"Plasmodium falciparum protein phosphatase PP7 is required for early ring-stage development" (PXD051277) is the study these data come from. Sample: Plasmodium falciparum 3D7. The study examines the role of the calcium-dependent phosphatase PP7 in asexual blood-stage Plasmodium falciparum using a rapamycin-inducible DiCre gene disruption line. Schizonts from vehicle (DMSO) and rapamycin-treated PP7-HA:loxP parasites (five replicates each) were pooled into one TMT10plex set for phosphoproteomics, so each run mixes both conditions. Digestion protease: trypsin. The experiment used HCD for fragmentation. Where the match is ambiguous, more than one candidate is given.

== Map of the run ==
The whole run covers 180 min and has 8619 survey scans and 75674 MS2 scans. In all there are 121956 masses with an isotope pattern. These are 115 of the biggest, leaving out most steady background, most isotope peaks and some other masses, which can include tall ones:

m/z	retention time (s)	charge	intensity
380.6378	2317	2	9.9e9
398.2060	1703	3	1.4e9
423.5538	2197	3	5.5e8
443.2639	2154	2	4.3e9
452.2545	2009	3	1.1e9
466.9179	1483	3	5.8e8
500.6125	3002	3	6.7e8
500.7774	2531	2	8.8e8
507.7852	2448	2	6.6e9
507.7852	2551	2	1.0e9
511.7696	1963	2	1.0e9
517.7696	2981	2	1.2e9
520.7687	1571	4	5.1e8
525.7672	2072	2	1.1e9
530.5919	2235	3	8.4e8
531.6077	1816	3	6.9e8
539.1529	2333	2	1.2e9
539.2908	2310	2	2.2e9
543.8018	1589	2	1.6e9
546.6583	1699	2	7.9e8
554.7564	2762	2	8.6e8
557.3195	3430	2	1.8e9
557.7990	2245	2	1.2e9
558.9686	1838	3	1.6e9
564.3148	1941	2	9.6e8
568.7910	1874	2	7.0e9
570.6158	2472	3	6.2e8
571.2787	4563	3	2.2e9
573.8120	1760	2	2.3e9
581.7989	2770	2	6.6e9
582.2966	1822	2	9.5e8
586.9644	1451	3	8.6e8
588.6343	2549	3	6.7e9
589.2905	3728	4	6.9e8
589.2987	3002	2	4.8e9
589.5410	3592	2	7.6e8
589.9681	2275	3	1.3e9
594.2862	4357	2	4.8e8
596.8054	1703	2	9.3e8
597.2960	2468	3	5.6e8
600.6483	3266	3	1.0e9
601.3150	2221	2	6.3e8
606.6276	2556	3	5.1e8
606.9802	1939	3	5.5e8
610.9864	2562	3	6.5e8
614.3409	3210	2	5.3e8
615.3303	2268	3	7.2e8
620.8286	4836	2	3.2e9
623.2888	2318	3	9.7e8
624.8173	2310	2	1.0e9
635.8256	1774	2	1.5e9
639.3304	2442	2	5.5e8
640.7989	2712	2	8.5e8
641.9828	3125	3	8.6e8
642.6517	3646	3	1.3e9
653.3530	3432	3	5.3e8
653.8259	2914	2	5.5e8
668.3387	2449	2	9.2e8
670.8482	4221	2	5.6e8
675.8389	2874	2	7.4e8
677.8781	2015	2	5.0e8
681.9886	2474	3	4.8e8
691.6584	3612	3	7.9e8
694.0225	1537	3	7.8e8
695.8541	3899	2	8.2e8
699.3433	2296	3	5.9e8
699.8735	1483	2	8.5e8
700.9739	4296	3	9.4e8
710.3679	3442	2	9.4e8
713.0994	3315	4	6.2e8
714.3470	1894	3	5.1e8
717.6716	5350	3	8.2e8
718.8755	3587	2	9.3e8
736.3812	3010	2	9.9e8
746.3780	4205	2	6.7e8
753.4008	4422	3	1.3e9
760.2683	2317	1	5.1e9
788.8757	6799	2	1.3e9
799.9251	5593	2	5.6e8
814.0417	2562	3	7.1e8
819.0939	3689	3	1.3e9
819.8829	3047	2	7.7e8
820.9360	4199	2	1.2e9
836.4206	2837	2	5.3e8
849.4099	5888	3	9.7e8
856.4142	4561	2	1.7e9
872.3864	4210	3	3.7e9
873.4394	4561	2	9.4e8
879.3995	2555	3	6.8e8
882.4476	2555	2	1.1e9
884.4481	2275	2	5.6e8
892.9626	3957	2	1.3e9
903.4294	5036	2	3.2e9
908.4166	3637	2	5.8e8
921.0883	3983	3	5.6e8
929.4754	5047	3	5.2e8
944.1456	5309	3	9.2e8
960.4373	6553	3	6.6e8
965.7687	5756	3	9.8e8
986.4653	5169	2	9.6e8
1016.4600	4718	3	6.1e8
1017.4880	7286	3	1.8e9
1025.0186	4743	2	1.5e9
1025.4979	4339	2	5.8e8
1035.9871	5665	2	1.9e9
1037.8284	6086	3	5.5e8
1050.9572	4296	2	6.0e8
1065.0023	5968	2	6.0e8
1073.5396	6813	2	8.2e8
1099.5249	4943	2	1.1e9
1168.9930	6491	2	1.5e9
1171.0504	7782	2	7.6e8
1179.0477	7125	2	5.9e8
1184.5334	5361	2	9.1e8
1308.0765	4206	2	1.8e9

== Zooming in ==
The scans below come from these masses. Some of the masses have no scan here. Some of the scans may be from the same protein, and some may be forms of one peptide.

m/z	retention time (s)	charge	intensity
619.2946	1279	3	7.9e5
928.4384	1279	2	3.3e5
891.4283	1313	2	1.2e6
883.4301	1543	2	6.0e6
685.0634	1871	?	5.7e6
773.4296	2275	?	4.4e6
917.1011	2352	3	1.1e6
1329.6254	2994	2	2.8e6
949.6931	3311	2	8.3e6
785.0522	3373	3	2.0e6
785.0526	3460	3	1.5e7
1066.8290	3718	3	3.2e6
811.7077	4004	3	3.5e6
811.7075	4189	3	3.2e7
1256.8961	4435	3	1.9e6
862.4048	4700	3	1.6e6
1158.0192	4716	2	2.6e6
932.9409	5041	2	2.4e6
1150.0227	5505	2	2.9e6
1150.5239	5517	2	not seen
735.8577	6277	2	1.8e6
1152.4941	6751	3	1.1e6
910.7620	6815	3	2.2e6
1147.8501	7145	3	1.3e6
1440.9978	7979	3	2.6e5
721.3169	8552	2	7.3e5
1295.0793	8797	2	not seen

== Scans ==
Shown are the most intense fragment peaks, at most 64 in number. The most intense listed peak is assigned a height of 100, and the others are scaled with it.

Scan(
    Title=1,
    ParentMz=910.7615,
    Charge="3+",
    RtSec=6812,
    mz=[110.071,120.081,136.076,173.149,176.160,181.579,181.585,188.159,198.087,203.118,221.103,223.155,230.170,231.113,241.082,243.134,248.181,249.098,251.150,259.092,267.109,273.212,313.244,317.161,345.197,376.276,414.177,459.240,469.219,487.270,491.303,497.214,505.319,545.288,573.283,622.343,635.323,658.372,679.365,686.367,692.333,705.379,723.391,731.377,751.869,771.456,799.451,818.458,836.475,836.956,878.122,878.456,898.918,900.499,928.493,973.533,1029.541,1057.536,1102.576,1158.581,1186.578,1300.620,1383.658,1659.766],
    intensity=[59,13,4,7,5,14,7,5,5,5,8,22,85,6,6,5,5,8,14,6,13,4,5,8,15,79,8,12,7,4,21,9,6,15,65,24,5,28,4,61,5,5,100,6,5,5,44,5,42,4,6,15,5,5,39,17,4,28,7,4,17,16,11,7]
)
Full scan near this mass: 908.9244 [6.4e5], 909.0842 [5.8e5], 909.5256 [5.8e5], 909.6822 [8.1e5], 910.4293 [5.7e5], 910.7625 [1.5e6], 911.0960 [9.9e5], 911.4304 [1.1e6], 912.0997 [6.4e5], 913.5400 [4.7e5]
Ranking:
#1 [+229.1629]-DNNILEEENT[+79.9663]FEHITMDK[+229.1629]: 99%
Protein: Serine/threonine-protein kinase RIO2 (PF3D7_0420100, Q8I1N8)
Explained peaks: 376.28 [y1], 491.30 [y2], 622.34 [y3], 723.39 [y4], 836.48 [y5], 973.53 [y6], 487.27 [y6++], 1102.58 [y7], 345.20 [b1], 459.24 [b2], 573.28 [b3], 686.37 [b4], 799.45 [b5], 928.49 [b6], 1057.54 [b7], 1186.58 [b8], 1300.62 [b9], 705.38 [y4-H2O], 818.46 [y5-H2O], 1383.66 [b10-H3PO4], 1659.77 [b12-H3PO4], 898.92 [b13-H3PO4++], 545.29 [a3], 658.37 [a4], 771.46 [a5], 900.50 [a6], 1029.54 [a7], 1158.58 [a8], 223.16 [int HI-CO], 241.08 [int EE-H2O], 243.13 [int LE], 249.10 [int EH-H2O], 251.15 [int HI], 259.09 [int EE], 267.11 [int EH], 414.18 [int FEH], 110.07 [immonium H], 120.08 [immonium F], 230.17 [whole tag]

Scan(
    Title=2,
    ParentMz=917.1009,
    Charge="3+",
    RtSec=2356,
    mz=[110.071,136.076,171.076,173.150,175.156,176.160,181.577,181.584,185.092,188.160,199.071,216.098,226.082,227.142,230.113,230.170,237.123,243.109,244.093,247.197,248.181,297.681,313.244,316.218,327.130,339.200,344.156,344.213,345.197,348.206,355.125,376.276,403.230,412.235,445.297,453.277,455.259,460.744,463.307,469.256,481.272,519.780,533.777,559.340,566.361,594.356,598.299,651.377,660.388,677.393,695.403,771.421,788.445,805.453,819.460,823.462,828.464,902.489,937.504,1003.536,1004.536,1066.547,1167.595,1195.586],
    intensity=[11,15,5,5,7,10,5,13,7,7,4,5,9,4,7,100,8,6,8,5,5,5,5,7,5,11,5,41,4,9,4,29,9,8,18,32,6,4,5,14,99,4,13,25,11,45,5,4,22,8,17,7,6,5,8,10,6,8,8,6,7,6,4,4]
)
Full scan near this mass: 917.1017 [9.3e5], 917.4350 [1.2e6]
Ranking:
#1 [+229.1629]-NHITQNEESTTYTNQTNS[+79.9663]K[+229.1629] at M+1: 90%
#2 [+229.1629]-NHITQNEESTTYTNQT[+79.9663]NSK[+229.1629] at M+1: 10%
Same sequence; the site is what is uncertain.
Protein: SDE2-like domain-containing protein (PF3D7_0603000, C6KSN0)
Explained peaks, taking the likeliest candidate: 376.28 [y1], 344.21 [b1], 481.27 [b2], 594.36 [b3], 297.68 [b3++], 695.40 [b4], 348.21 [b4++], 823.46 [b5], 412.24 [b5++], 937.50 [b6], 469.26 [b6++], 1066.55 [b7], 533.78 [b7++], 1195.59 [b8], 598.30 [b8++], 445.30 [y2-H3PO4], 559.34 [y3-H3PO4], 660.39 [y4-H3PO4], 788.45 [y5-H3PO4], 902.49 [y6-H3PO4], 1003.54 [y7-H3PO4], 677.39 [b4-H2O], 339.20 [b4-H2O++], 805.45 [b5-H2O], 403.23 [b5-H2O++], 460.74 [b6-NH3++], 316.22 [a1], 453.28 [a2], 566.36 [a3], 1167.60 [a8], 216.10 [int TN], 226.08 [int NE-H2O], 230.11 [int TQ], 243.11 [int QN], 244.09 [int NE], 344.16 [int TQN], 110.07 [immonium H], 136.08 [immonium Y], 230.17 [whole tag], 1004.54 [y7-H3PO4 13C]

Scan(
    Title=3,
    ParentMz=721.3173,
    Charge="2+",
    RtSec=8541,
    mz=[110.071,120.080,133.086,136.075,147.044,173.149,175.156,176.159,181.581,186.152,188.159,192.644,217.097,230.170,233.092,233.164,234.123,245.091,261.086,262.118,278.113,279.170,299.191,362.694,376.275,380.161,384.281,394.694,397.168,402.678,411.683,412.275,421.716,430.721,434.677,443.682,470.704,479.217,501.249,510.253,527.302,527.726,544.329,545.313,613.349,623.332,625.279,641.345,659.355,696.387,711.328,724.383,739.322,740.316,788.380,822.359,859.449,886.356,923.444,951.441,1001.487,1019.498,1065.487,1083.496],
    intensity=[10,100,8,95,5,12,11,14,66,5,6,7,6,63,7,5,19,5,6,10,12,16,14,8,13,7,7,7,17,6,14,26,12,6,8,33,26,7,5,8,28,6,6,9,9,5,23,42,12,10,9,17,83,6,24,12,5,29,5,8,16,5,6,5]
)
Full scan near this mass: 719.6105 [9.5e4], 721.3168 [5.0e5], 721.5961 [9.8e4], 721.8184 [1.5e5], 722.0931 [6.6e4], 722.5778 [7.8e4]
Ranking:
#1 [+229.1629]-S[+79.9663]IDNM[+15.9949]YNFL: 99%
Protein: SDE2-like domain-containing protein (PF3D7_0603000, C6KSN0)
Explained peaks: 279.17 [y2], 397.17 [b1], 510.25 [b2], 625.28 [b3], 739.32 [b4], 886.36 [b5], 412.28 [b2-H3PO4], 527.30 [b3-H3PO4], 641.35 [b4-H3PO4], 788.38 [b5-H3PO4], 822.36 [b5-CH4SO], 951.44 [b6-H3PO4], 1065.49 [b7-H3PO4], 711.33 [a4], 234.12 [int NF-CO], 262.12 [int NF], 278.11 [int YN], 120.08 [immonium F], 136.08 [immonium Y], 230.17 [whole tag]

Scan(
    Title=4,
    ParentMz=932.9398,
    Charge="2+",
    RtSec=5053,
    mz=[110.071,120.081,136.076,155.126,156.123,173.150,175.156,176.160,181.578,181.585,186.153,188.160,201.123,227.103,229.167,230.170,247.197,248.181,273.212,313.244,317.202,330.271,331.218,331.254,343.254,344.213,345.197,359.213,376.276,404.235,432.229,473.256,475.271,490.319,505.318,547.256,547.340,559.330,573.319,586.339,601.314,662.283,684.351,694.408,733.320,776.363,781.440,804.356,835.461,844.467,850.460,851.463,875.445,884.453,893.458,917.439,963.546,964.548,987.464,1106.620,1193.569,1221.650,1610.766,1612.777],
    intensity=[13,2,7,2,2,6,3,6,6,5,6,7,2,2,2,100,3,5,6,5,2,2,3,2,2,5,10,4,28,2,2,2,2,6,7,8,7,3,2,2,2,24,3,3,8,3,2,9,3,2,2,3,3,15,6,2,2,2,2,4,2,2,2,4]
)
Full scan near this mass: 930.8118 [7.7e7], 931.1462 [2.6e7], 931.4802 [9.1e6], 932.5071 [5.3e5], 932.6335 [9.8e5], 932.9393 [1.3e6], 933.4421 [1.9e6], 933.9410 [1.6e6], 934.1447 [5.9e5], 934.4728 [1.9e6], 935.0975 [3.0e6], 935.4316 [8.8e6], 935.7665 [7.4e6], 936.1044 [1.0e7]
Ranking:
#1 [+229.1629]-DSDDAALS[+79.9663]SFGNK[+229.1629]: 95%
Protein: Myosin F, putative (PF3D7_1329100, Q8IE50)
Explained peaks: 376.28 [y1], 490.32 [y2], 547.34 [y3], 694.41 [y4], 781.44 [y5], 345.20 [b1], 432.23 [b2], 547.26 [b3], 662.28 [b4], 733.32 [b5], 804.36 [b6], 917.44 [b7], 850.46 [y6-H3PO4], 963.55 [y7-H3PO4], 317.20 [a1], 404.24 [a2], 776.36 [a6], 120.08 [immonium F], 230.17 [whole tag], 964.55 [y7-H3PO4 13C]

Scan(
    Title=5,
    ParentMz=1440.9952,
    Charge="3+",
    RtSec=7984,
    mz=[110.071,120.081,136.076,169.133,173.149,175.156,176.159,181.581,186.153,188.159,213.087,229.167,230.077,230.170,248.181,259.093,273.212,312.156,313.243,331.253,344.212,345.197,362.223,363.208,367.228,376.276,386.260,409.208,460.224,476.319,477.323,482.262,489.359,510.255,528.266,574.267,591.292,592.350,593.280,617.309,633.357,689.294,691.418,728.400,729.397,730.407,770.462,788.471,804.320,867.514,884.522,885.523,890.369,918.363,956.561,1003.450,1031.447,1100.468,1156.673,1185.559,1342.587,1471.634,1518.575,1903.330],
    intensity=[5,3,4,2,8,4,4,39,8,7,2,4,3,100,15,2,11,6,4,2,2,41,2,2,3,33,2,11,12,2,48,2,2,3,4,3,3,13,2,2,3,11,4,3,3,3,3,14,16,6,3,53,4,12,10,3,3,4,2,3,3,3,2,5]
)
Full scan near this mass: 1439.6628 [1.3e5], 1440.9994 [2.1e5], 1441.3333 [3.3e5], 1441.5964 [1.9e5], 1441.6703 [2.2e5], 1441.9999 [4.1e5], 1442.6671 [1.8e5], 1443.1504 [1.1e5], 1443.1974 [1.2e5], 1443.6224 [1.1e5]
Ranking: no reliable match

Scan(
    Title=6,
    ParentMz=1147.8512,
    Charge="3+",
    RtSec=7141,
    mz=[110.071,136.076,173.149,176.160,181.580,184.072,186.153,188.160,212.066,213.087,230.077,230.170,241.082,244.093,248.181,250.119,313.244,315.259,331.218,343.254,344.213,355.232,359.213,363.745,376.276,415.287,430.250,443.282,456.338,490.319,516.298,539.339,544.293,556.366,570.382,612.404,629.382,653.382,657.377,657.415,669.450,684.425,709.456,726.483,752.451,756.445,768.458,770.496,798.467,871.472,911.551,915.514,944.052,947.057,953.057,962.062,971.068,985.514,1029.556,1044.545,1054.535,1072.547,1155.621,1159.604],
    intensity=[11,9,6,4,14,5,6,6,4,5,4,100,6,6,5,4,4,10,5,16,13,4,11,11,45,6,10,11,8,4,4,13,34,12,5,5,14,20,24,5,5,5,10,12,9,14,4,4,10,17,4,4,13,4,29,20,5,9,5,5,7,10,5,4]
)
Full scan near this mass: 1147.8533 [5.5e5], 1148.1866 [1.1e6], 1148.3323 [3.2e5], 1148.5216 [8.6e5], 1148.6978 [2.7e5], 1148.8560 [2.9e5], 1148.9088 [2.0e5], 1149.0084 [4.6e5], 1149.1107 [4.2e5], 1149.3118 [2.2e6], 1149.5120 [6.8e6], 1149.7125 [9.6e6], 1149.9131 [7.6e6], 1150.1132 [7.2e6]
Ranking:
#1 [+229.1629]-EANIVDNSIMS[+79.9663]NNENDDVENYVNYK[+229.1629]: 85%
#2 [+229.1629]-EANIVDNS[+79.9663]IMSNNENDDVENYVNYK[+229.1629]: 15%
Same sequence; the site is what is uncertain.
Protein: Myosin F, putative (PF3D7_1329100, Q8IE50)
Explained peaks, taking the likeliest candidate: 376.28 [y1], 539.34 [y2], 653.38 [y3], 752.45 [y4], 915.51 [y5], 1029.56 [y6], 359.21 [b1], 430.25 [b2], 544.29 [b3], 657.38 [b4], 756.45 [b5], 871.47 [b6], 985.51 [b7], 1072.55 [b8], 1054.54 [b8-H2O], 331.22 [a1], 516.30 [a3], 629.38 [a4], 136.08 [immonium Y], 230.17 [whole tag]

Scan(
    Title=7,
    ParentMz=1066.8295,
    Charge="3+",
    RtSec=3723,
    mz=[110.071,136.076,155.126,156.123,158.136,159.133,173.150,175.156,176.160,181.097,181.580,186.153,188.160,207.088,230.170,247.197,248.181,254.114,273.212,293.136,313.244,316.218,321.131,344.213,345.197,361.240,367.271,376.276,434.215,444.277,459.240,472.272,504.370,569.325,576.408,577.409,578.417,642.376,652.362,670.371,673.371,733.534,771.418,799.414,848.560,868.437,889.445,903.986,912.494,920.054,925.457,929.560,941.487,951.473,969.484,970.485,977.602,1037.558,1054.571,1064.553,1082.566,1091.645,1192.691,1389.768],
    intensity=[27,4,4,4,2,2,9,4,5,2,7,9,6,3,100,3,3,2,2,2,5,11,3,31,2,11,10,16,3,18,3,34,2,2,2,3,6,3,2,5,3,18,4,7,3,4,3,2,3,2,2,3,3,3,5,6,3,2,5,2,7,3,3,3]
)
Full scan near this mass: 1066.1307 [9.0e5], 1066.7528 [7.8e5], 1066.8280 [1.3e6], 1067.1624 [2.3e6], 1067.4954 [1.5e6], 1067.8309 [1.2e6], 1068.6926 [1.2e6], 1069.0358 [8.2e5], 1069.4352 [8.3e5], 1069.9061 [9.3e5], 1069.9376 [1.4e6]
Ranking: no confident match

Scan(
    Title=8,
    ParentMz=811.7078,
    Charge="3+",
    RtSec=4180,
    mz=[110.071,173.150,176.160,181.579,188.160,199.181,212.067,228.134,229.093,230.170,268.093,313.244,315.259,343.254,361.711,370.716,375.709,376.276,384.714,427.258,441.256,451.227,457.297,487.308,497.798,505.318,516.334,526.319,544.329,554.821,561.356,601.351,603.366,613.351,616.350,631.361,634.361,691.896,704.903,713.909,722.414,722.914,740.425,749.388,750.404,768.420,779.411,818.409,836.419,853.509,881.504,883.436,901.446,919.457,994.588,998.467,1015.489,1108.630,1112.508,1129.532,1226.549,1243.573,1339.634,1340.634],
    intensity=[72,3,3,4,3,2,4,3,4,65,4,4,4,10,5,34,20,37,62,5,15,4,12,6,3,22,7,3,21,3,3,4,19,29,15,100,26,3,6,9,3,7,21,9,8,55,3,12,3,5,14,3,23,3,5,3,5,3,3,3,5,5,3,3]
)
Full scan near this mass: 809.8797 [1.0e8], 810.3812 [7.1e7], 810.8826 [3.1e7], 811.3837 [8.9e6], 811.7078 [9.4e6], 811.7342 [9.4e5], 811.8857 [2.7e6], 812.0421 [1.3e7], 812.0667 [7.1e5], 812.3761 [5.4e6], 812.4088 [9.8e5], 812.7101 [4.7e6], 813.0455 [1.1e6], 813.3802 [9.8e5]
Ranking:
#1 [+229.1629]-LNSSHIINNNT[+79.9663]S[+79.9663]DEEK[+229.1629]: 99%
Protein: SDE2-like domain-containing protein (PF3D7_0603000, C6KSN0)
Explained peaks: 376.28 [y1], 505.32 [y2], 634.36 [y3], 749.39 [y4], 343.25 [b1], 457.30 [b2], 544.33 [b3], 631.36 [b4], 768.42 [b5], 384.71 [b5++], 881.50 [b6], 441.26 [b6++], 994.59 [b7], 497.80 [b7++], 1108.63 [b8], 554.82 [b8++], 487.31 [y2-H2O], 616.35 [y3-H2O], 818.41 [y5-H3PO4], 526.32 [b3-H2O], 613.35 [b4-H2O], 750.40 [b5-H2O], 375.71 [b5-H2O++], 315.26 [a1], 516.33 [a3], 603.37 [a4], 740.43 [a5], 853.51 [a6], 228.13 [int IN], 229.09 [int NN], 110.07 [immonium H], 230.17 [whole tag]

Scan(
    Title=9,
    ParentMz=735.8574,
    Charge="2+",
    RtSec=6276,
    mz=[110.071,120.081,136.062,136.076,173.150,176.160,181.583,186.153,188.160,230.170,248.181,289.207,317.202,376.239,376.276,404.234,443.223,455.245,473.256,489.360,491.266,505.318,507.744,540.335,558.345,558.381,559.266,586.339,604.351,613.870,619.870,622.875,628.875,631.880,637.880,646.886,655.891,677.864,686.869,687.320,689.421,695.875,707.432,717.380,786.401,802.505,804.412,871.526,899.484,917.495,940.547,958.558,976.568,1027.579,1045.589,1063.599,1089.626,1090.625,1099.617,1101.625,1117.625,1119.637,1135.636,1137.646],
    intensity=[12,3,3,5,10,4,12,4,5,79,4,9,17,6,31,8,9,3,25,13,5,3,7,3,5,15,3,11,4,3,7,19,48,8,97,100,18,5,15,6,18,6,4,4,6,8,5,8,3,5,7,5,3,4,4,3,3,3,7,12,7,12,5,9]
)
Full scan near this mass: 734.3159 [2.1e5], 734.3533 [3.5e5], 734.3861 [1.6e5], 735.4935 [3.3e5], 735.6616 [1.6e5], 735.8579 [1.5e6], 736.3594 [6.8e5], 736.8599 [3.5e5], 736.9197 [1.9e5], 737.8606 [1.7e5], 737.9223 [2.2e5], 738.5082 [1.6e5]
Ranking:
#1 [+229.1629]-SSS[+79.9663]IMS[+79.9663]LK[+229.1629]: 95%
Protein: Myosin F, putative (PF3D7_1329100, Q8IE50)
Explained peaks: 376.28 [y1], 489.36 [y2], 317.20 [b1], 404.23 [b2], 558.38 [y3-H3PO4], 689.42 [y4-H3PO4], 802.51 [y5-H3PO4], 473.26 [b3-H3PO4], 586.34 [b4-H3PO4], 717.38 [b5-H3PO4], 289.21 [a1], 376.24 [a2], 686.87 [parent-H3PO4++], 230.17 [whole tag]

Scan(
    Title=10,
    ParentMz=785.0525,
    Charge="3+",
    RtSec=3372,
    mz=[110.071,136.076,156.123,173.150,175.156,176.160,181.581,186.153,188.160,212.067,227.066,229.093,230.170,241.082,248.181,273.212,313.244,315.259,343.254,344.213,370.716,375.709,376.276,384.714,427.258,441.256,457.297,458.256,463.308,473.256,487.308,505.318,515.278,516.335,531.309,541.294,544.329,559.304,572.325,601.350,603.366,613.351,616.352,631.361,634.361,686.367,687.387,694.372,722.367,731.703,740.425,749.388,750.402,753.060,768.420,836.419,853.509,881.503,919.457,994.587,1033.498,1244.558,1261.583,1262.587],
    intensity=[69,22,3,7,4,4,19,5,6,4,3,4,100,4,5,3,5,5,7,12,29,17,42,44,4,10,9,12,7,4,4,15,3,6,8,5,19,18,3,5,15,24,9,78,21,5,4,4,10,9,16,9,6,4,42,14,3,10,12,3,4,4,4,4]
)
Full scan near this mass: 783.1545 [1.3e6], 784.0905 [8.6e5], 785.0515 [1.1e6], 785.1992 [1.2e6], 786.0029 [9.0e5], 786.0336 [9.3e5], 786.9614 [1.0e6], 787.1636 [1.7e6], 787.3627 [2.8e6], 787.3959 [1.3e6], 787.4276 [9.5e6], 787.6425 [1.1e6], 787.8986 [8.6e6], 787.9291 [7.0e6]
Compared with scan 8, this peptide measures about 79.97 Da lighter. The peaks in common include that scan's b5++, b6, b6++, b7, y1, y2, y3 and y4.
Ranking:
#1 [+229.1629]-LNSSHIINNNT[+79.9663]SDEEK[+229.1629]: 90%
#2 [+229.1629]-LNSSHIINNNTS[+79.9663]DEEK[+229.1629]: 5%
Same sequence; the site is what is uncertain.
Protein: SDE2-like domain-containing protein (PF3D7_0603000, C6KSN0)
Explained peaks, taking the likeliest candidate: 376.28 [y1], 505.32 [y2], 634.36 [y3], 749.39 [y4], 836.42 [y5], 343.25 [b1], 457.30 [b2], 544.33 [b3], 631.36 [b4], 768.42 [b5], 384.71 [b5++], 881.50 [b6], 441.26 [b6++], 994.59 [b7], 487.31 [y2-H2O], 616.35 [y3-H2O], 919.46 [y6-H3PO4], 1033.50 [y7-H3PO4], 1261.58 [y9-H3PO4], 613.35 [b4-H2O], 375.71 [b5-H2O++], 315.26 [a1], 516.34 [a3], 603.37 [a4], 740.43 [a5], 853.51 [a6], 229.09 [int NN], 110.07 [immonium H], 230.17 [whole tag], 1262.59 [y9-H3PO4 13C]

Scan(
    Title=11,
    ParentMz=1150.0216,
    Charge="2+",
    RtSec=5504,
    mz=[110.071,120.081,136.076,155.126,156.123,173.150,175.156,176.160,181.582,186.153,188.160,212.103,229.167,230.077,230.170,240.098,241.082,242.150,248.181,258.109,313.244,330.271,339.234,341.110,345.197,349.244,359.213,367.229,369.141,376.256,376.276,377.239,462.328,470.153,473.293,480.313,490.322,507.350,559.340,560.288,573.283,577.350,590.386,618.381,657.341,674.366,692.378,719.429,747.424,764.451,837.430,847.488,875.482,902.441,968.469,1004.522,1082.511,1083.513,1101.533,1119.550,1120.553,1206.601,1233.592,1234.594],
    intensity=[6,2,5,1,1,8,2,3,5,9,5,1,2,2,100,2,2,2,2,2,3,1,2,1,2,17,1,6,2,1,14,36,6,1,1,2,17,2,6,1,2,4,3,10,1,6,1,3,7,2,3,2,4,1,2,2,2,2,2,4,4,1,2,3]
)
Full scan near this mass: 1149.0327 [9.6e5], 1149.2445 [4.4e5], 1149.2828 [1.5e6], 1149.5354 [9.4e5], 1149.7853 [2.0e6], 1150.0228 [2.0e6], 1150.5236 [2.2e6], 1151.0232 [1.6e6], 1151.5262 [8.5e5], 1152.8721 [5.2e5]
Ranking:
#1 [+229.1629]-FIQEQEDNMYDS[+79.9663]NK[+229.1629]: 99%
Protein: Uncharacterized protein (PF3D7_0912000, Q8I332)
Explained peaks: 376.28 [y1], 377.24 [b1], 490.32 [b2], 618.38 [b3], 747.42 [b4], 875.48 [b5], 1004.52 [b6], 1119.55 [b7], 1233.59 [b8], 473.29 [y2-NH3], 559.34 [y3-H3PO4], 674.37 [y4-H3PO4], 837.43 [y5-H3PO4], 968.47 [y6-H3PO4], 1082.51 [y7-H3PO4], 1101.53 [b7-H2O], 349.24 [a1], 462.33 [a2], 590.39 [a3], 719.43 [a4], 847.49 [a5], 230.08 [int DN], 240.10 [int QE-H2O], 242.15 [int IQ], 258.11 [int QE], 120.08 [immonium F], 136.08 [immonium Y], 230.17 [whole tag], 1083.51 [y7-H3PO4 13C], 1120.55 [b7 13C], 1234.59 [b8 13C]

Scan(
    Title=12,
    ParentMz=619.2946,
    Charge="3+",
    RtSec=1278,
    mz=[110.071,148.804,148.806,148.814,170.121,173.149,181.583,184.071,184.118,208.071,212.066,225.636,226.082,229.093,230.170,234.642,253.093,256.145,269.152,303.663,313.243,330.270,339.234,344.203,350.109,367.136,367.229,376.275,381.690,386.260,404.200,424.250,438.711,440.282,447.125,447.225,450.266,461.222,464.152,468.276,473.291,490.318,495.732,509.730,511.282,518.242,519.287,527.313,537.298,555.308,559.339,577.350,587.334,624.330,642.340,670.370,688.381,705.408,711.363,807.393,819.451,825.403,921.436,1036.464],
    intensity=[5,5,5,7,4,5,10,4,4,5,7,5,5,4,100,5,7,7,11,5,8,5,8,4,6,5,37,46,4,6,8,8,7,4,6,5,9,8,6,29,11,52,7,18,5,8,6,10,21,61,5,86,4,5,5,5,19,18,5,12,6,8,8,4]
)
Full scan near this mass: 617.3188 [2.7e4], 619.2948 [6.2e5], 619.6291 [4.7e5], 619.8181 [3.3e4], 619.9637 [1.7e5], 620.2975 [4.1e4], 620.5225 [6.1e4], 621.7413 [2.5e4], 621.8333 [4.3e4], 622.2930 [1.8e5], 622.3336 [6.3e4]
Ranking:
#1 [+229.1629]-HTSSS[+79.9663]NNNQSNK[+229.1629]: 90%
#2 [+229.1629]-HTS[+79.9663]SSNNNQSNK[+229.1629]: 5%
Same sequence; the site is what is uncertain.
Protein: Myosin F, putative (PF3D7_1329100, Q8IE50)
Explained peaks, taking the likeliest candidate: 376.28 [y1], 490.32 [y2], 577.35 [y3], 705.41 [y4], 819.45 [y5], 367.23 [b1], 184.12 [b1++], 468.28 [b2], 234.64 [b2++], 555.31 [b3], 642.34 [b4], 473.29 [y2-NH3], 559.34 [y3-H2O], 688.38 [y4-NH3], 344.20 [y4-H2O++], 450.27 [b2-H2O], 225.64 [b2-H2O++], 537.30 [b3-H2O], 269.15 [b3-H2O++], 624.33 [b4-H2O], 711.36 [b5-H3PO4], 825.40 [b6-H3PO4], 339.23 [a1], 440.28 [a2], 527.31 [a3], 229.09 [int NN], 110.07 [immonium H], 230.17 [whole tag]

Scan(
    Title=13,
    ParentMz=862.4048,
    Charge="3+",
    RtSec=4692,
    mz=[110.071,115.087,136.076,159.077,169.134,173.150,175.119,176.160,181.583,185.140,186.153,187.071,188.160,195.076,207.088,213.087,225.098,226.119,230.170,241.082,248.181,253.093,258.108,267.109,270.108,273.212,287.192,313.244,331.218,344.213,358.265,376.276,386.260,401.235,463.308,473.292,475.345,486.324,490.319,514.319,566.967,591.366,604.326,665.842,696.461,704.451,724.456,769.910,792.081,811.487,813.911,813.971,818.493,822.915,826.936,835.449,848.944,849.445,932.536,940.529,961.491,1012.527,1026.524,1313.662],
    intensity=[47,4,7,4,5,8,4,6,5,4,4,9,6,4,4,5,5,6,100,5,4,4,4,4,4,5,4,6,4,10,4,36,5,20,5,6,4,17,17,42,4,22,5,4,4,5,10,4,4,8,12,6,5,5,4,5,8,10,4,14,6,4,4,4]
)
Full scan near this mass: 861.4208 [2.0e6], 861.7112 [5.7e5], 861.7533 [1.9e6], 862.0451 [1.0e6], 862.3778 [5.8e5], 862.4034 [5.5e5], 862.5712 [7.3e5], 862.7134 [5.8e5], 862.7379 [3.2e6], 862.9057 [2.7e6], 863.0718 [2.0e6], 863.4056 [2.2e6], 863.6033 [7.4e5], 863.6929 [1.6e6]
Ranking:
#1 [+229.1629]-GNIPIT[+79.9663]Y[+79.9663]LC[+57.0215]M[+15.9949]GQDNINK[+229.1629]: 55%
Protein: Myosin F, putative (PF3D7_1329100, Q8IE50), if the peptide is right
Explained peaks: 376.28 [y1], 490.32 [y2], 287.19 [b1], 401.24 [b2], 514.32 [b3], 724.46 [b5], 358.27 [y1-H2O], 473.29 [y2-NH3], 486.32 [a3], 696.46 [a5], 136.08 [immonium Y], 230.17 [whole tag]

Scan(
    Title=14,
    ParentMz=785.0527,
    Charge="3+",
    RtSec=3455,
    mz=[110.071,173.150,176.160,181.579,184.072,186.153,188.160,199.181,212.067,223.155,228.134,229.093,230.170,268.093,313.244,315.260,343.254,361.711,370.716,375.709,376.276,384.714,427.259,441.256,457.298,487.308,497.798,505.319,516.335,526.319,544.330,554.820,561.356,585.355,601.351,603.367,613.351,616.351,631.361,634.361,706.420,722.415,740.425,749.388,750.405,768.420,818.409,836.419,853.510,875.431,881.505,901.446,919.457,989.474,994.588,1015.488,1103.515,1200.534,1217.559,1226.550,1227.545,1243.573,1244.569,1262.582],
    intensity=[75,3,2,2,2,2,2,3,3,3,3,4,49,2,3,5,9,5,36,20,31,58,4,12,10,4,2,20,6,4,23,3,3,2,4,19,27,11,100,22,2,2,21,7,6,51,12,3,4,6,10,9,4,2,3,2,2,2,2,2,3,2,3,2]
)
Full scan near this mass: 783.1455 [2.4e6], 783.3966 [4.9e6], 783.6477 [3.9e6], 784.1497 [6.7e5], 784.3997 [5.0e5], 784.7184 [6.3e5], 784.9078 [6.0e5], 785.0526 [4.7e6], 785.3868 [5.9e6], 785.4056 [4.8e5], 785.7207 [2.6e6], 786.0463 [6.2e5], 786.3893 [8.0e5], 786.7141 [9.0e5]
The same precursor as scan 10. Recurring here: scan 10's b6, b6++, b7, y1, y2, y3, y4 and y5.
Ranking:
#1 [+229.1629]-LNSSHIINNNT[+79.9663]SDEEK[+229.1629]: 75%
#2 [+229.1629]-LNSSHIINNNTS[+79.9663]DEEK[+229.1629]: 25%
Same sequence; the site is what is uncertain.
Protein: SDE2-like domain-containing protein (PF3D7_0603000, C6KSN0)
Explained peaks, taking the likeliest candidate: 376.28 [y1], 505.32 [y2], 634.36 [y3], 749.39 [y4], 836.42 [y5], 343.25 [b1], 457.30 [b2], 544.33 [b3], 631.36 [b4], 768.42 [b5], 384.71 [b5++], 881.51 [b6], 441.26 [b6++], 994.59 [b7], 497.80 [b7++], 554.82 [b8++], 487.31 [y2-H2O], 616.35 [y3-H2O], 818.41 [y5-H2O], 919.46 [y6-H3PO4], 526.32 [b3-H2O], 613.35 [b4-H2O], 750.41 [b5-H2O], 375.71 [b5-H2O++], 315.26 [a1], 516.34 [a3], 603.37 [a4], 740.43 [a5], 853.51 [a6], 228.13 [int IN], 229.09 [int NN], 110.07 [immonium H], 230.17 [whole tag]

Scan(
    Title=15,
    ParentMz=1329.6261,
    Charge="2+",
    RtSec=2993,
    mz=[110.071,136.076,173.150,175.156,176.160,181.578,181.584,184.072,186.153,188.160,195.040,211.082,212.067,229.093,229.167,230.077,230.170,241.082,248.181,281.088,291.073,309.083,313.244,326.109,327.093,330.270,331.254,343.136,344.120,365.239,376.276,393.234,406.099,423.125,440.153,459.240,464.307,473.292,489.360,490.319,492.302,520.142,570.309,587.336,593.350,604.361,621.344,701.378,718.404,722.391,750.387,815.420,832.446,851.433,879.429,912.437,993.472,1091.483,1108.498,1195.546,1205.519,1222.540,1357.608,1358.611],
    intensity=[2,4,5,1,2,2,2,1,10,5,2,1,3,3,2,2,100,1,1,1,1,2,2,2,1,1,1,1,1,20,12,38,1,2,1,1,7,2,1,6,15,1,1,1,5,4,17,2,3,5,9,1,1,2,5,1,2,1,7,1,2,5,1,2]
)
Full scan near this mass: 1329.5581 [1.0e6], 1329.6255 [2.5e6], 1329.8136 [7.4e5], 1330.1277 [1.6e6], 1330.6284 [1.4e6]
Ranking:
#1 [+229.1629]-YVEEENDNYVNNNNNNNK[+229.1629]: 99%
Protein: Uncharacterized protein (PF3D7_0912000, Q8I332)
Explained peaks: 376.28 [y1], 490.32 [y2], 604.36 [y3], 718.40 [y4], 832.45 [y5], 393.23 [b1], 492.30 [b2], 621.34 [b3], 750.39 [b4], 879.43 [b5], 993.47 [b6], 1108.50 [b7], 1222.54 [b8], 473.29 [y2-NH3], 587.34 [y3-NH3], 701.38 [y4-NH3], 815.42 [y5-NH3], 1205.52 [b8-NH3], 365.24 [a1], 464.31 [a2], 593.35 [a3], 722.39 [a4], 851.43 [a5], 229.09 [int NN], 230.08 [int ND], 343.14 [int NNN], 344.12 [int NDN], 136.08 [immonium Y], 230.17 [whole tag]

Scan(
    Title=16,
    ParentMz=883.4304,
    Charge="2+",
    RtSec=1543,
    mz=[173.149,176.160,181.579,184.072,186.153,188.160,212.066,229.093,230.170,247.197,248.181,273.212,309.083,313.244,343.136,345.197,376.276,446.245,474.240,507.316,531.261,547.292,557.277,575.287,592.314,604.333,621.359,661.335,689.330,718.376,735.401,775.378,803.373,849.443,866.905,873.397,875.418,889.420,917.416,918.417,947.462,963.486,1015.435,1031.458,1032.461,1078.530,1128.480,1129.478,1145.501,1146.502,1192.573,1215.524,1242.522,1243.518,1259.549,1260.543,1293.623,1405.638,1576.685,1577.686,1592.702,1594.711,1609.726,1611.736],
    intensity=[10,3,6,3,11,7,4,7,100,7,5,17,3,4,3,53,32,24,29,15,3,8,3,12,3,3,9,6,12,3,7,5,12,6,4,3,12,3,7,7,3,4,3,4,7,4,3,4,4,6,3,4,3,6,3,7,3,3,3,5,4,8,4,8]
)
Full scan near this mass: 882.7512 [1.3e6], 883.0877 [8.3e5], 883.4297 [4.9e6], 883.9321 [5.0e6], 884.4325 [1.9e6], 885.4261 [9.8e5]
Ranking:
#1 [+229.1629]-DETNNNNNNMK[+229.1629]: 99%
Protein: Myosin F, putative (PF3D7_1329100, Q8IE50)
Explained peaks: 376.28 [y1], 507.32 [y2], 621.36 [y3], 735.40 [y4], 849.44 [y5], 963.49 [y6], 345.20 [b1], 474.24 [b2], 575.29 [b3], 689.33 [b4], 803.37 [b5], 917.42 [b6], 1031.46 [b7], 1145.50 [b8], 1259.55 [b9], 604.33 [y3-NH3], 718.38 [y4-NH3], 557.28 [b3-H2O], 1128.48 [b8-NH3], 1242.52 [b9-NH3], 446.25 [a2], 547.29 [a3], 661.34 [a4], 775.38 [a5], 889.42 [a6], 229.09 [int NN], 343.14 [int NNN], 230.17 [whole tag], 918.42 [b6 13C], 1129.48 [b8-NH3 13C]

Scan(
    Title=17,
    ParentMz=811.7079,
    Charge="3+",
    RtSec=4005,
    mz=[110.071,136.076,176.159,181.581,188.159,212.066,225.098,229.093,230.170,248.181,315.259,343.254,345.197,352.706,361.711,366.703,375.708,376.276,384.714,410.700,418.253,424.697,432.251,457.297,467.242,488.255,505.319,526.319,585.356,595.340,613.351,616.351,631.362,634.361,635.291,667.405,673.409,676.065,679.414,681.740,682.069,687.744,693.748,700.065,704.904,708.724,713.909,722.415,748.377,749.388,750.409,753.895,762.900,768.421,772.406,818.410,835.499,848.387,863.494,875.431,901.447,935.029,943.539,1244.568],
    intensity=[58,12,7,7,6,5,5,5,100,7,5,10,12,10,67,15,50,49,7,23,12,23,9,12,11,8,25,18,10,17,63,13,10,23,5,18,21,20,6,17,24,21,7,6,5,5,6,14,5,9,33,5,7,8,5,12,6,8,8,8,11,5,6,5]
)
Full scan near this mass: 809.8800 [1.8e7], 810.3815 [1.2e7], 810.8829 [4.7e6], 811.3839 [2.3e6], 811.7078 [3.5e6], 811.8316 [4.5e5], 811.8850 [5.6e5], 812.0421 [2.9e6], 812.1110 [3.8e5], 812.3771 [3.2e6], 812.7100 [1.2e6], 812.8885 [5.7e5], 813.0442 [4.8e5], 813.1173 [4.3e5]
The same precursor as scan 8, but 3 min earlier. A modification may sit on another residue here, which would move the fragments between the two sites. Recurring here: that scan's b1, b2, y1, y2, y3 and y4.
Ranking:
#1 [+229.1629]-LNS[+79.9663]SHIINNNTS[+79.9663]DEEK[+229.1629]: 70%
#2 [+229.1629]-LNSS[+79.9663]HIINNNTS[+79.9663]DEEK[+229.1629]: 20%
#3 [+229.1629]-LNS[+79.9663]SHIINNNT[+79.9663]SDEEK[+229.1629]: 5%
Same sequence; the site is what is uncertain.
Protein: SDE2-like domain-containing protein (PF3D7_0603000, C6KSN0)
Explained peaks, taking the likeliest candidate: 376.28 [y1], 505.32 [y2], 634.36 [y3], 749.39 [y4], 343.25 [b1], 457.30 [b2], 848.39 [b5], 424.70 [b5++], 616.35 [y3-H2O], 818.41 [y5-H3PO4], 526.32 [b3-H3PO4], 613.35 [b4-H3PO4], 750.41 [b5-H3PO4], 375.71 [b5-H3PO4++], 863.49 [b6-H3PO4], 432.25 [b6-H3PO4++], 315.26 [a1], 225.10 [int SH], 229.09 [int NN], 110.07 [immonium H], 230.17 [whole tag]

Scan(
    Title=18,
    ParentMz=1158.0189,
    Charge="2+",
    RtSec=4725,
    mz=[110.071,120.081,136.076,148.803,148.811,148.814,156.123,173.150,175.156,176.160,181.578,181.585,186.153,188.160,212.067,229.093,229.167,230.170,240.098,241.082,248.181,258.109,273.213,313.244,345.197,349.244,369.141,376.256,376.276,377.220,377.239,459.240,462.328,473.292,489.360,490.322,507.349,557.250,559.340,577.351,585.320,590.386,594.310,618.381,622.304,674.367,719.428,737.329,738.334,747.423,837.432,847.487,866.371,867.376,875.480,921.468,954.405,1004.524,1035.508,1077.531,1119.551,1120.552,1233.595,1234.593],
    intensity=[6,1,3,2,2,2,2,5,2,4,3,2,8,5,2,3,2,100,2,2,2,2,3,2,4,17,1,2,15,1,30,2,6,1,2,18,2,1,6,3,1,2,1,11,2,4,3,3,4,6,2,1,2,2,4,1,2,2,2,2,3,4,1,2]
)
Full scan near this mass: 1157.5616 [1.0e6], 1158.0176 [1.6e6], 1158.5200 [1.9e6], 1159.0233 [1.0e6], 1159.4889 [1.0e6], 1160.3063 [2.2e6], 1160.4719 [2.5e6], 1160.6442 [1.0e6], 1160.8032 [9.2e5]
Relative to scan 11, this peptide measures about 15.99 Da heavier. The peaks in common include that scan's b2, b3, b4, b5, b6, b7, b8 and y1.
Ranking:
#1 [+229.1629]-FIQEQEDNM[+15.9949]YDS[+79.9663]NK[+229.1629]: 95%
Protein: Uncharacterized protein (PF3D7_0912000, Q8I332)
Explained peaks: 376.28 [y1], 377.24 [b1], 490.32 [b2], 618.38 [b3], 747.42 [b4], 875.48 [b5], 1004.52 [b6], 1119.55 [b7], 1233.60 [b8], 473.29 [y2-NH3], 559.34 [y3-H3PO4], 674.37 [y4-H3PO4], 837.43 [y5-H3PO4], 349.24 [a1], 462.33 [a2], 590.39 [a3], 719.43 [a4], 847.49 [a5], 120.08 [immonium F], 136.08 [immonium Y], 230.17 [whole tag], 1120.55 [b7 13C]

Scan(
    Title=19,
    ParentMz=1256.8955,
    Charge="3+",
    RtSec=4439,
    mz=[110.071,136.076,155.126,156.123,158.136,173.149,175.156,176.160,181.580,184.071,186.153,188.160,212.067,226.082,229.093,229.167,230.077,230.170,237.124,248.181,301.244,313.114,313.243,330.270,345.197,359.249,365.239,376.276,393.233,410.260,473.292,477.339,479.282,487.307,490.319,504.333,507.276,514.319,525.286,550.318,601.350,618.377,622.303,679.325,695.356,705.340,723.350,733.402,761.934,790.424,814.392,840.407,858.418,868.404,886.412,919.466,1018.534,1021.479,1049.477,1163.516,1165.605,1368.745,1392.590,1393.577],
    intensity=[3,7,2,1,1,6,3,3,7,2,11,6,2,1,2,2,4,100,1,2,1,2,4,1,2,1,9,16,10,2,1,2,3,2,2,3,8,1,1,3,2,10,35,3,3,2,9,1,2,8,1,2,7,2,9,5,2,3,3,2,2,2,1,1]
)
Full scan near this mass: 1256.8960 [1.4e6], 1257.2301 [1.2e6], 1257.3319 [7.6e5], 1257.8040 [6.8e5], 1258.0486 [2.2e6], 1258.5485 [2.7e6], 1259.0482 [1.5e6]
Ranking: no peptide assigned

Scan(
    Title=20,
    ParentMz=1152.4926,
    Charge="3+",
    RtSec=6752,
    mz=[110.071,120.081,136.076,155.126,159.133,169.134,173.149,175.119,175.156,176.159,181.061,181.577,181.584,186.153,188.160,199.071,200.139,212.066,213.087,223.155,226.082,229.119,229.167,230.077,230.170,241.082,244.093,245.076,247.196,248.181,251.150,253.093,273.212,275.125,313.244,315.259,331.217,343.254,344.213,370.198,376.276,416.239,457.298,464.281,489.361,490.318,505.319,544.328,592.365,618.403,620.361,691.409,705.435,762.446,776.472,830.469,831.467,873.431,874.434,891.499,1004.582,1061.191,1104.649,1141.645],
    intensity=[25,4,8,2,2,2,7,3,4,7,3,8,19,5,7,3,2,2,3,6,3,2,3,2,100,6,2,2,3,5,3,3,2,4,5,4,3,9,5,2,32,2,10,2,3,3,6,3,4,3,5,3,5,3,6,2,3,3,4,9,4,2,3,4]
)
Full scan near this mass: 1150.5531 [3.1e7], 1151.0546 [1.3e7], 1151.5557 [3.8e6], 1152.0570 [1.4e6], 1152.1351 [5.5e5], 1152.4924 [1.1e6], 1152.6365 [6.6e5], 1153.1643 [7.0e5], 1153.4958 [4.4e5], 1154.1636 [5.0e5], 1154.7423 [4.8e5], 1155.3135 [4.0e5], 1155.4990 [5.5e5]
Ranking:
#1 [+229.1629]-LNYS[+79.9663]S[+79.9663]DAT[+79.9663]NNMDDAPVHHIDASLEK[+229.1629]: 70%
Protein: Serine/threonine-protein kinase RIO2 (PF3D7_0420100, Q8I1N8), if the peptide is right
Explained peaks: 376.28 [y1], 505.32 [y2], 618.40 [y3], 705.44 [y4], 776.47 [y5], 891.50 [y6], 1004.58 [y7], 1141.65 [y8], 343.25 [b1], 457.30 [b2], 620.36 [b3], 344.21 [y4-H2O++], 315.26 [a1], 592.37 [a3], 110.07 [immonium H], 136.08 [immonium Y], 230.17 [whole tag]

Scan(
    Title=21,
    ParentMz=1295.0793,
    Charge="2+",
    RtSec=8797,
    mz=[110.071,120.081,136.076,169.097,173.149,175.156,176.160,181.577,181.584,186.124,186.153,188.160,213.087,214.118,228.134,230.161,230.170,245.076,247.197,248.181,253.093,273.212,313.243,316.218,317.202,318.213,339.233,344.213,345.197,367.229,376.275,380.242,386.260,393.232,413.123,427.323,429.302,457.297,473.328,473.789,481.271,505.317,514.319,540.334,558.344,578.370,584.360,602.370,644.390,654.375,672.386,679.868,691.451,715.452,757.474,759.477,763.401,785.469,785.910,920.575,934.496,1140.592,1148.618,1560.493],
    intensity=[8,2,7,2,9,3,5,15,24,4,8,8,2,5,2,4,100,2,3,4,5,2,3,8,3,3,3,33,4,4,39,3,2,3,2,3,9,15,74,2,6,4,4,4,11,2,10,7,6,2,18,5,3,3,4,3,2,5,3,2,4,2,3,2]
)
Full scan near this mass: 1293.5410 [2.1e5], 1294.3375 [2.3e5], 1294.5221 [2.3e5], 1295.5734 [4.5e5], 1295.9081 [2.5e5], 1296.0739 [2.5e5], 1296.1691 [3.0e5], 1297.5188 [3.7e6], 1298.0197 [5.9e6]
Ranking:
#1 [+229.1629]-NLTNLS[+79.9663]SC[+57.0215]NS[+79.9663]NS[+79.9663]LIEPK[+229.1629]: 35%
#2 [+229.1629]-NLTNLS[+79.9663]S[+79.9663]C[+57.0215]NSNS[+79.9663]LIEPK[+229.1629]: 30%
#3 [+229.1629]-NLTNLS[+79.9663]S[+79.9663]C[+57.0215]NS[+79.9663]NSLIEPK[+229.1629]: 15%
#4 [+229.1629]-NLTNLSS[+79.9663]C[+57.0215]NS[+79.9663]NS[+79.9663]LIEPK[+229.1629]: 15%
Same sequence; the site is what is uncertain.
Protein: Myosin F, putative (PF3D7_1329100, Q8IE50)
Explained peaks, taking the likeliest candidate: 376.28 [y1], 473.33 [y2], 602.37 [y3], 715.45 [y4], 344.21 [b1], 457.30 [b2], 558.34 [b3], 672.39 [b4], 785.47 [b5], 584.36 [y3-H2O], 540.33 [b3-H2O], 654.38 [b4-H2O], 316.22 [a1], 429.30 [a2], 644.39 [a4], 757.47 [a5], 228.13 [int NL], 230.17 [whole tag]

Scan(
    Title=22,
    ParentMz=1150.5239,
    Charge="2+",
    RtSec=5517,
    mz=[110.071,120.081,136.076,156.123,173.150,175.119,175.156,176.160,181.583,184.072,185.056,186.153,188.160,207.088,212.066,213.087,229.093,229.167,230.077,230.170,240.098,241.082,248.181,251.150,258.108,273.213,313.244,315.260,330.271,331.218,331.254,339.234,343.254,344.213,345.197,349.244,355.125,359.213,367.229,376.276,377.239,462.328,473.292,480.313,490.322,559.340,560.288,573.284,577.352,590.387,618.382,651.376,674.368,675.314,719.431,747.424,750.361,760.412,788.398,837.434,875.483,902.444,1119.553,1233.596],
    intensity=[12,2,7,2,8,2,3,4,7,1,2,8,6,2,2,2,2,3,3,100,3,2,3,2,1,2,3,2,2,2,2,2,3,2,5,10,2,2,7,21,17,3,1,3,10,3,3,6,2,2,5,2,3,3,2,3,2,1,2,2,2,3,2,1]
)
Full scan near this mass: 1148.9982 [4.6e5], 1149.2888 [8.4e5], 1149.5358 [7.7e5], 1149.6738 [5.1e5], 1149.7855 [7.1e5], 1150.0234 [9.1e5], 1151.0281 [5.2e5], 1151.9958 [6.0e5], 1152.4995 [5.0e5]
Ranking:
#1 [+229.1629]-FIQEQEDNMYDS[+79.9663]NK[+229.1629] at M+1: 70%
#2 [+229.1629]-FIQEQEDNMY[+79.9663]DSNK[+229.1629] at M+1: 25%
Same sequence; the site is what is uncertain.
Protein: Uncharacterized protein (PF3D7_0912000, Q8I332)
Explained peaks, taking the likeliest candidate: 376.28 [y1], 377.24 [b1], 490.32 [b2], 618.38 [b3], 747.42 [b4], 875.48 [b5], 1119.55 [b7], 1233.60 [b8], 473.29 [y2-NH3], 559.34 [y3-H3PO4], 674.37 [y4-H3PO4], 837.43 [y5-H3PO4], 349.24 [a1], 462.33 [a2], 590.39 [a3], 719.43 [a4], 120.08 [immonium F], 136.08 [immonium Y], 230.17 [whole tag]

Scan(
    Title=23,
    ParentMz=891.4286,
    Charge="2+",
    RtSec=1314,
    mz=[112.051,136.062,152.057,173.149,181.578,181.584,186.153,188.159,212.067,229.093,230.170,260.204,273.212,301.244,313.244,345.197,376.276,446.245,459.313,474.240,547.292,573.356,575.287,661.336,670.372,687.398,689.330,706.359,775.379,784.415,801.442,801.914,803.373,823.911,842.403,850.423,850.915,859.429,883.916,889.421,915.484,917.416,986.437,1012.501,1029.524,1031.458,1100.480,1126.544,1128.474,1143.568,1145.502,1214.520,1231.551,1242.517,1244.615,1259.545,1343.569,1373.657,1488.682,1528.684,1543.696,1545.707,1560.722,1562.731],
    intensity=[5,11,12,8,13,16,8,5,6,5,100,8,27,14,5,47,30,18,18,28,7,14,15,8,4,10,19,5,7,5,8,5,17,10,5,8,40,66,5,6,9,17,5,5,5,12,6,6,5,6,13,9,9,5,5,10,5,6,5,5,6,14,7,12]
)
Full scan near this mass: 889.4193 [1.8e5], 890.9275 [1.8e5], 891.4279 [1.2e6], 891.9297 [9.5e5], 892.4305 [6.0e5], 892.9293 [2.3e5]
Relative to scan 16, the neutral mass is about 16.00 Da heavier. Shared peaks include scan 16's b3, b4, b5, b6, b7, b8, b9 and y1.
Ranking:
#1 [+229.1629]-DETNNNNNNM[+15.9949]K[+229.1629]: 99%
Protein: Myosin F, putative (PF3D7_1329100, Q8IE50)
Explained peaks: 376.28 [y1], 345.20 [b1], 474.24 [b2], 575.29 [b3], 689.33 [b4], 803.37 [b5], 917.42 [b6], 1031.46 [b7], 1145.50 [b8], 1259.55 [b9], 459.31 [y2-CH4SO], 573.36 [y3-CH4SO], 687.40 [y4-CH4SO], 801.44 [y5-CH4SO], 915.48 [y6-CH4SO], 1029.52 [y7-CH4SO], 1143.57 [y8-CH4SO], 1244.62 [y9-CH4SO], 1373.66 [y10-CH4SO], 1128.47 [b8-NH3], 1242.52 [b9-NH3], 446.25 [a2], 547.29 [a3], 661.34 [a4], 775.38 [a5], 889.42 [a6], 1231.55 [a9], 859.43 [parent-CH4SO++], 230.17 [whole tag]

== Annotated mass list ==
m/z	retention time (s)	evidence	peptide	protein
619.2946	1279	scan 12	[+229.1629]-HTSSS[+79.9663]NNNQSNK[+229.1629] (site uncertain)	Myosin F, putative (Q8IE50)
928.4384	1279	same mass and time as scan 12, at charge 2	[+229.1629]-HTSSS[+79.9663]NNNQSNK[+229.1629] (site uncertain)	Myosin F, putative (Q8IE50)
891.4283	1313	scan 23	[+229.1629]-DETNNNNNNM[+15.9949]K[+229.1629]	Myosin F, putative (Q8IE50)
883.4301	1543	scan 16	[+229.1629]-DETNNNNNNMK[+229.1629]	Myosin F, putative (Q8IE50)
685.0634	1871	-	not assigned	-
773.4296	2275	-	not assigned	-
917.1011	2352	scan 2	[+229.1629]-NHITQNEESTTYTNQTNS[+79.9663]K[+229.1629] at M+1 (site uncertain)	SDE2-like domain-containing protein (C6KSN0)
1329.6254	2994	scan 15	[+229.1629]-YVEEENDNYVNNNNNNNK[+229.1629]	Uncharacterized protein (Q8I332)
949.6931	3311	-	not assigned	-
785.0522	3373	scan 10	[+229.1629]-LNSSHIINNNT[+79.9663]SDEEK[+229.1629] (site uncertain)	SDE2-like domain-containing protein (C6KSN0)
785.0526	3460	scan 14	[+229.1629]-LNSSHIINNNT[+79.9663]SDEEK[+229.1629] (site uncertain)	SDE2-like domain-containing protein (C6KSN0)
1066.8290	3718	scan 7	not assigned	-
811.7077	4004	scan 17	[+229.1629]-LNS[+79.9663]SHIINNNTS[+79.9663]DEEK[+229.1629] (site uncertain)	SDE2-like domain-containing protein (C6KSN0)
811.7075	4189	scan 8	[+229.1629]-LNSSHIINNNT[+79.9663]S[+79.9663]DEEK[+229.1629]	SDE2-like domain-containing protein (C6KSN0)
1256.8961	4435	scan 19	not assigned	-
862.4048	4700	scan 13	[+229.1629]-GNIPIT[+79.9663]Y[+79.9663]LC[+57.0215]M[+15.9949]GQDNINK[+229.1629] (uncertain)	Myosin F, putative (Q8IE50), if the peptide is right
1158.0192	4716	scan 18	[+229.1629]-FIQEQEDNM[+15.9949]YDS[+79.9663]NK[+229.1629]	Uncharacterized protein (Q8I332)
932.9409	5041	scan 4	[+229.1629]-DSDDAALS[+79.9663]SFGNK[+229.1629]	Myosin F, putative (Q8IE50)
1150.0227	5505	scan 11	[+229.1629]-FIQEQEDNMYDS[+79.9663]NK[+229.1629]	Uncharacterized protein (Q8I332)
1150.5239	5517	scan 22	[+229.1629]-FIQEQEDNMYDS[+79.9663]NK[+229.1629] at M+1 (site uncertain)	Uncharacterized protein (Q8I332)
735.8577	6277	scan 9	[+229.1629]-SSS[+79.9663]IMS[+79.9663]LK[+229.1629]	Myosin F, putative (Q8IE50)
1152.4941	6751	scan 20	[+229.1629]-LNYS[+79.9663]S[+79.9663]DAT[+79.9663]NNMDDAPVHHIDASLEK[+229.1629] (uncertain)	Serine/threonine-protein kinase RIO2 (Q8I1N8), if the peptide is right
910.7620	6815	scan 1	[+229.1629]-DNNILEEENT[+79.9663]FEHITMDK[+229.1629]	Serine/threonine-protein kinase RIO2 (Q8I1N8)
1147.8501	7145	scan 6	[+229.1629]-EANIVDNSIMS[+79.9663]NNENDDVENYVNYK[+229.1629] (site uncertain)	Myosin F, putative (Q8IE50)
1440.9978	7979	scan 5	not assigned	-
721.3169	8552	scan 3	[+229.1629]-S[+79.9663]IDNM[+15.9949]YNFL	SDE2-like domain-containing protein (C6KSN0)
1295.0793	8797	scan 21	[+229.1629]-NLTNLS[+79.9663]SC[+57.0215]NS[+79.9663]NS[+79.9663]LIEPK[+229.1629] (site uncertain)	Myosin F, putative (Q8IE50)

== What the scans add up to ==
- Scans 2, 3, 8, 10, 14 and 17: 3 peptides of SDE2-like domain-containing protein (PF3D7_0603000, C6KSN0). These scans cover residues 481-496, 516-534 and 584-592 of its 592 residues.
- Scans 4, 6, 9, 12, 16, 21 and 23: 6 peptides of Myosin F, putative (PF3D7_1329100, Q8IE50). These scans cover residues 275-299, 604-615, 854-864, 1352-1368, 1653-1665 and 1868-1875 of its 2160 residues. Scan 13 may belong here too.
- Scans 11, 15, 18 and 22: 2 peptides of Uncharacterized protein (PF3D7_0912000, Q8I332). These scans cover residues 189-202 and 603-620 of its 1568 residues.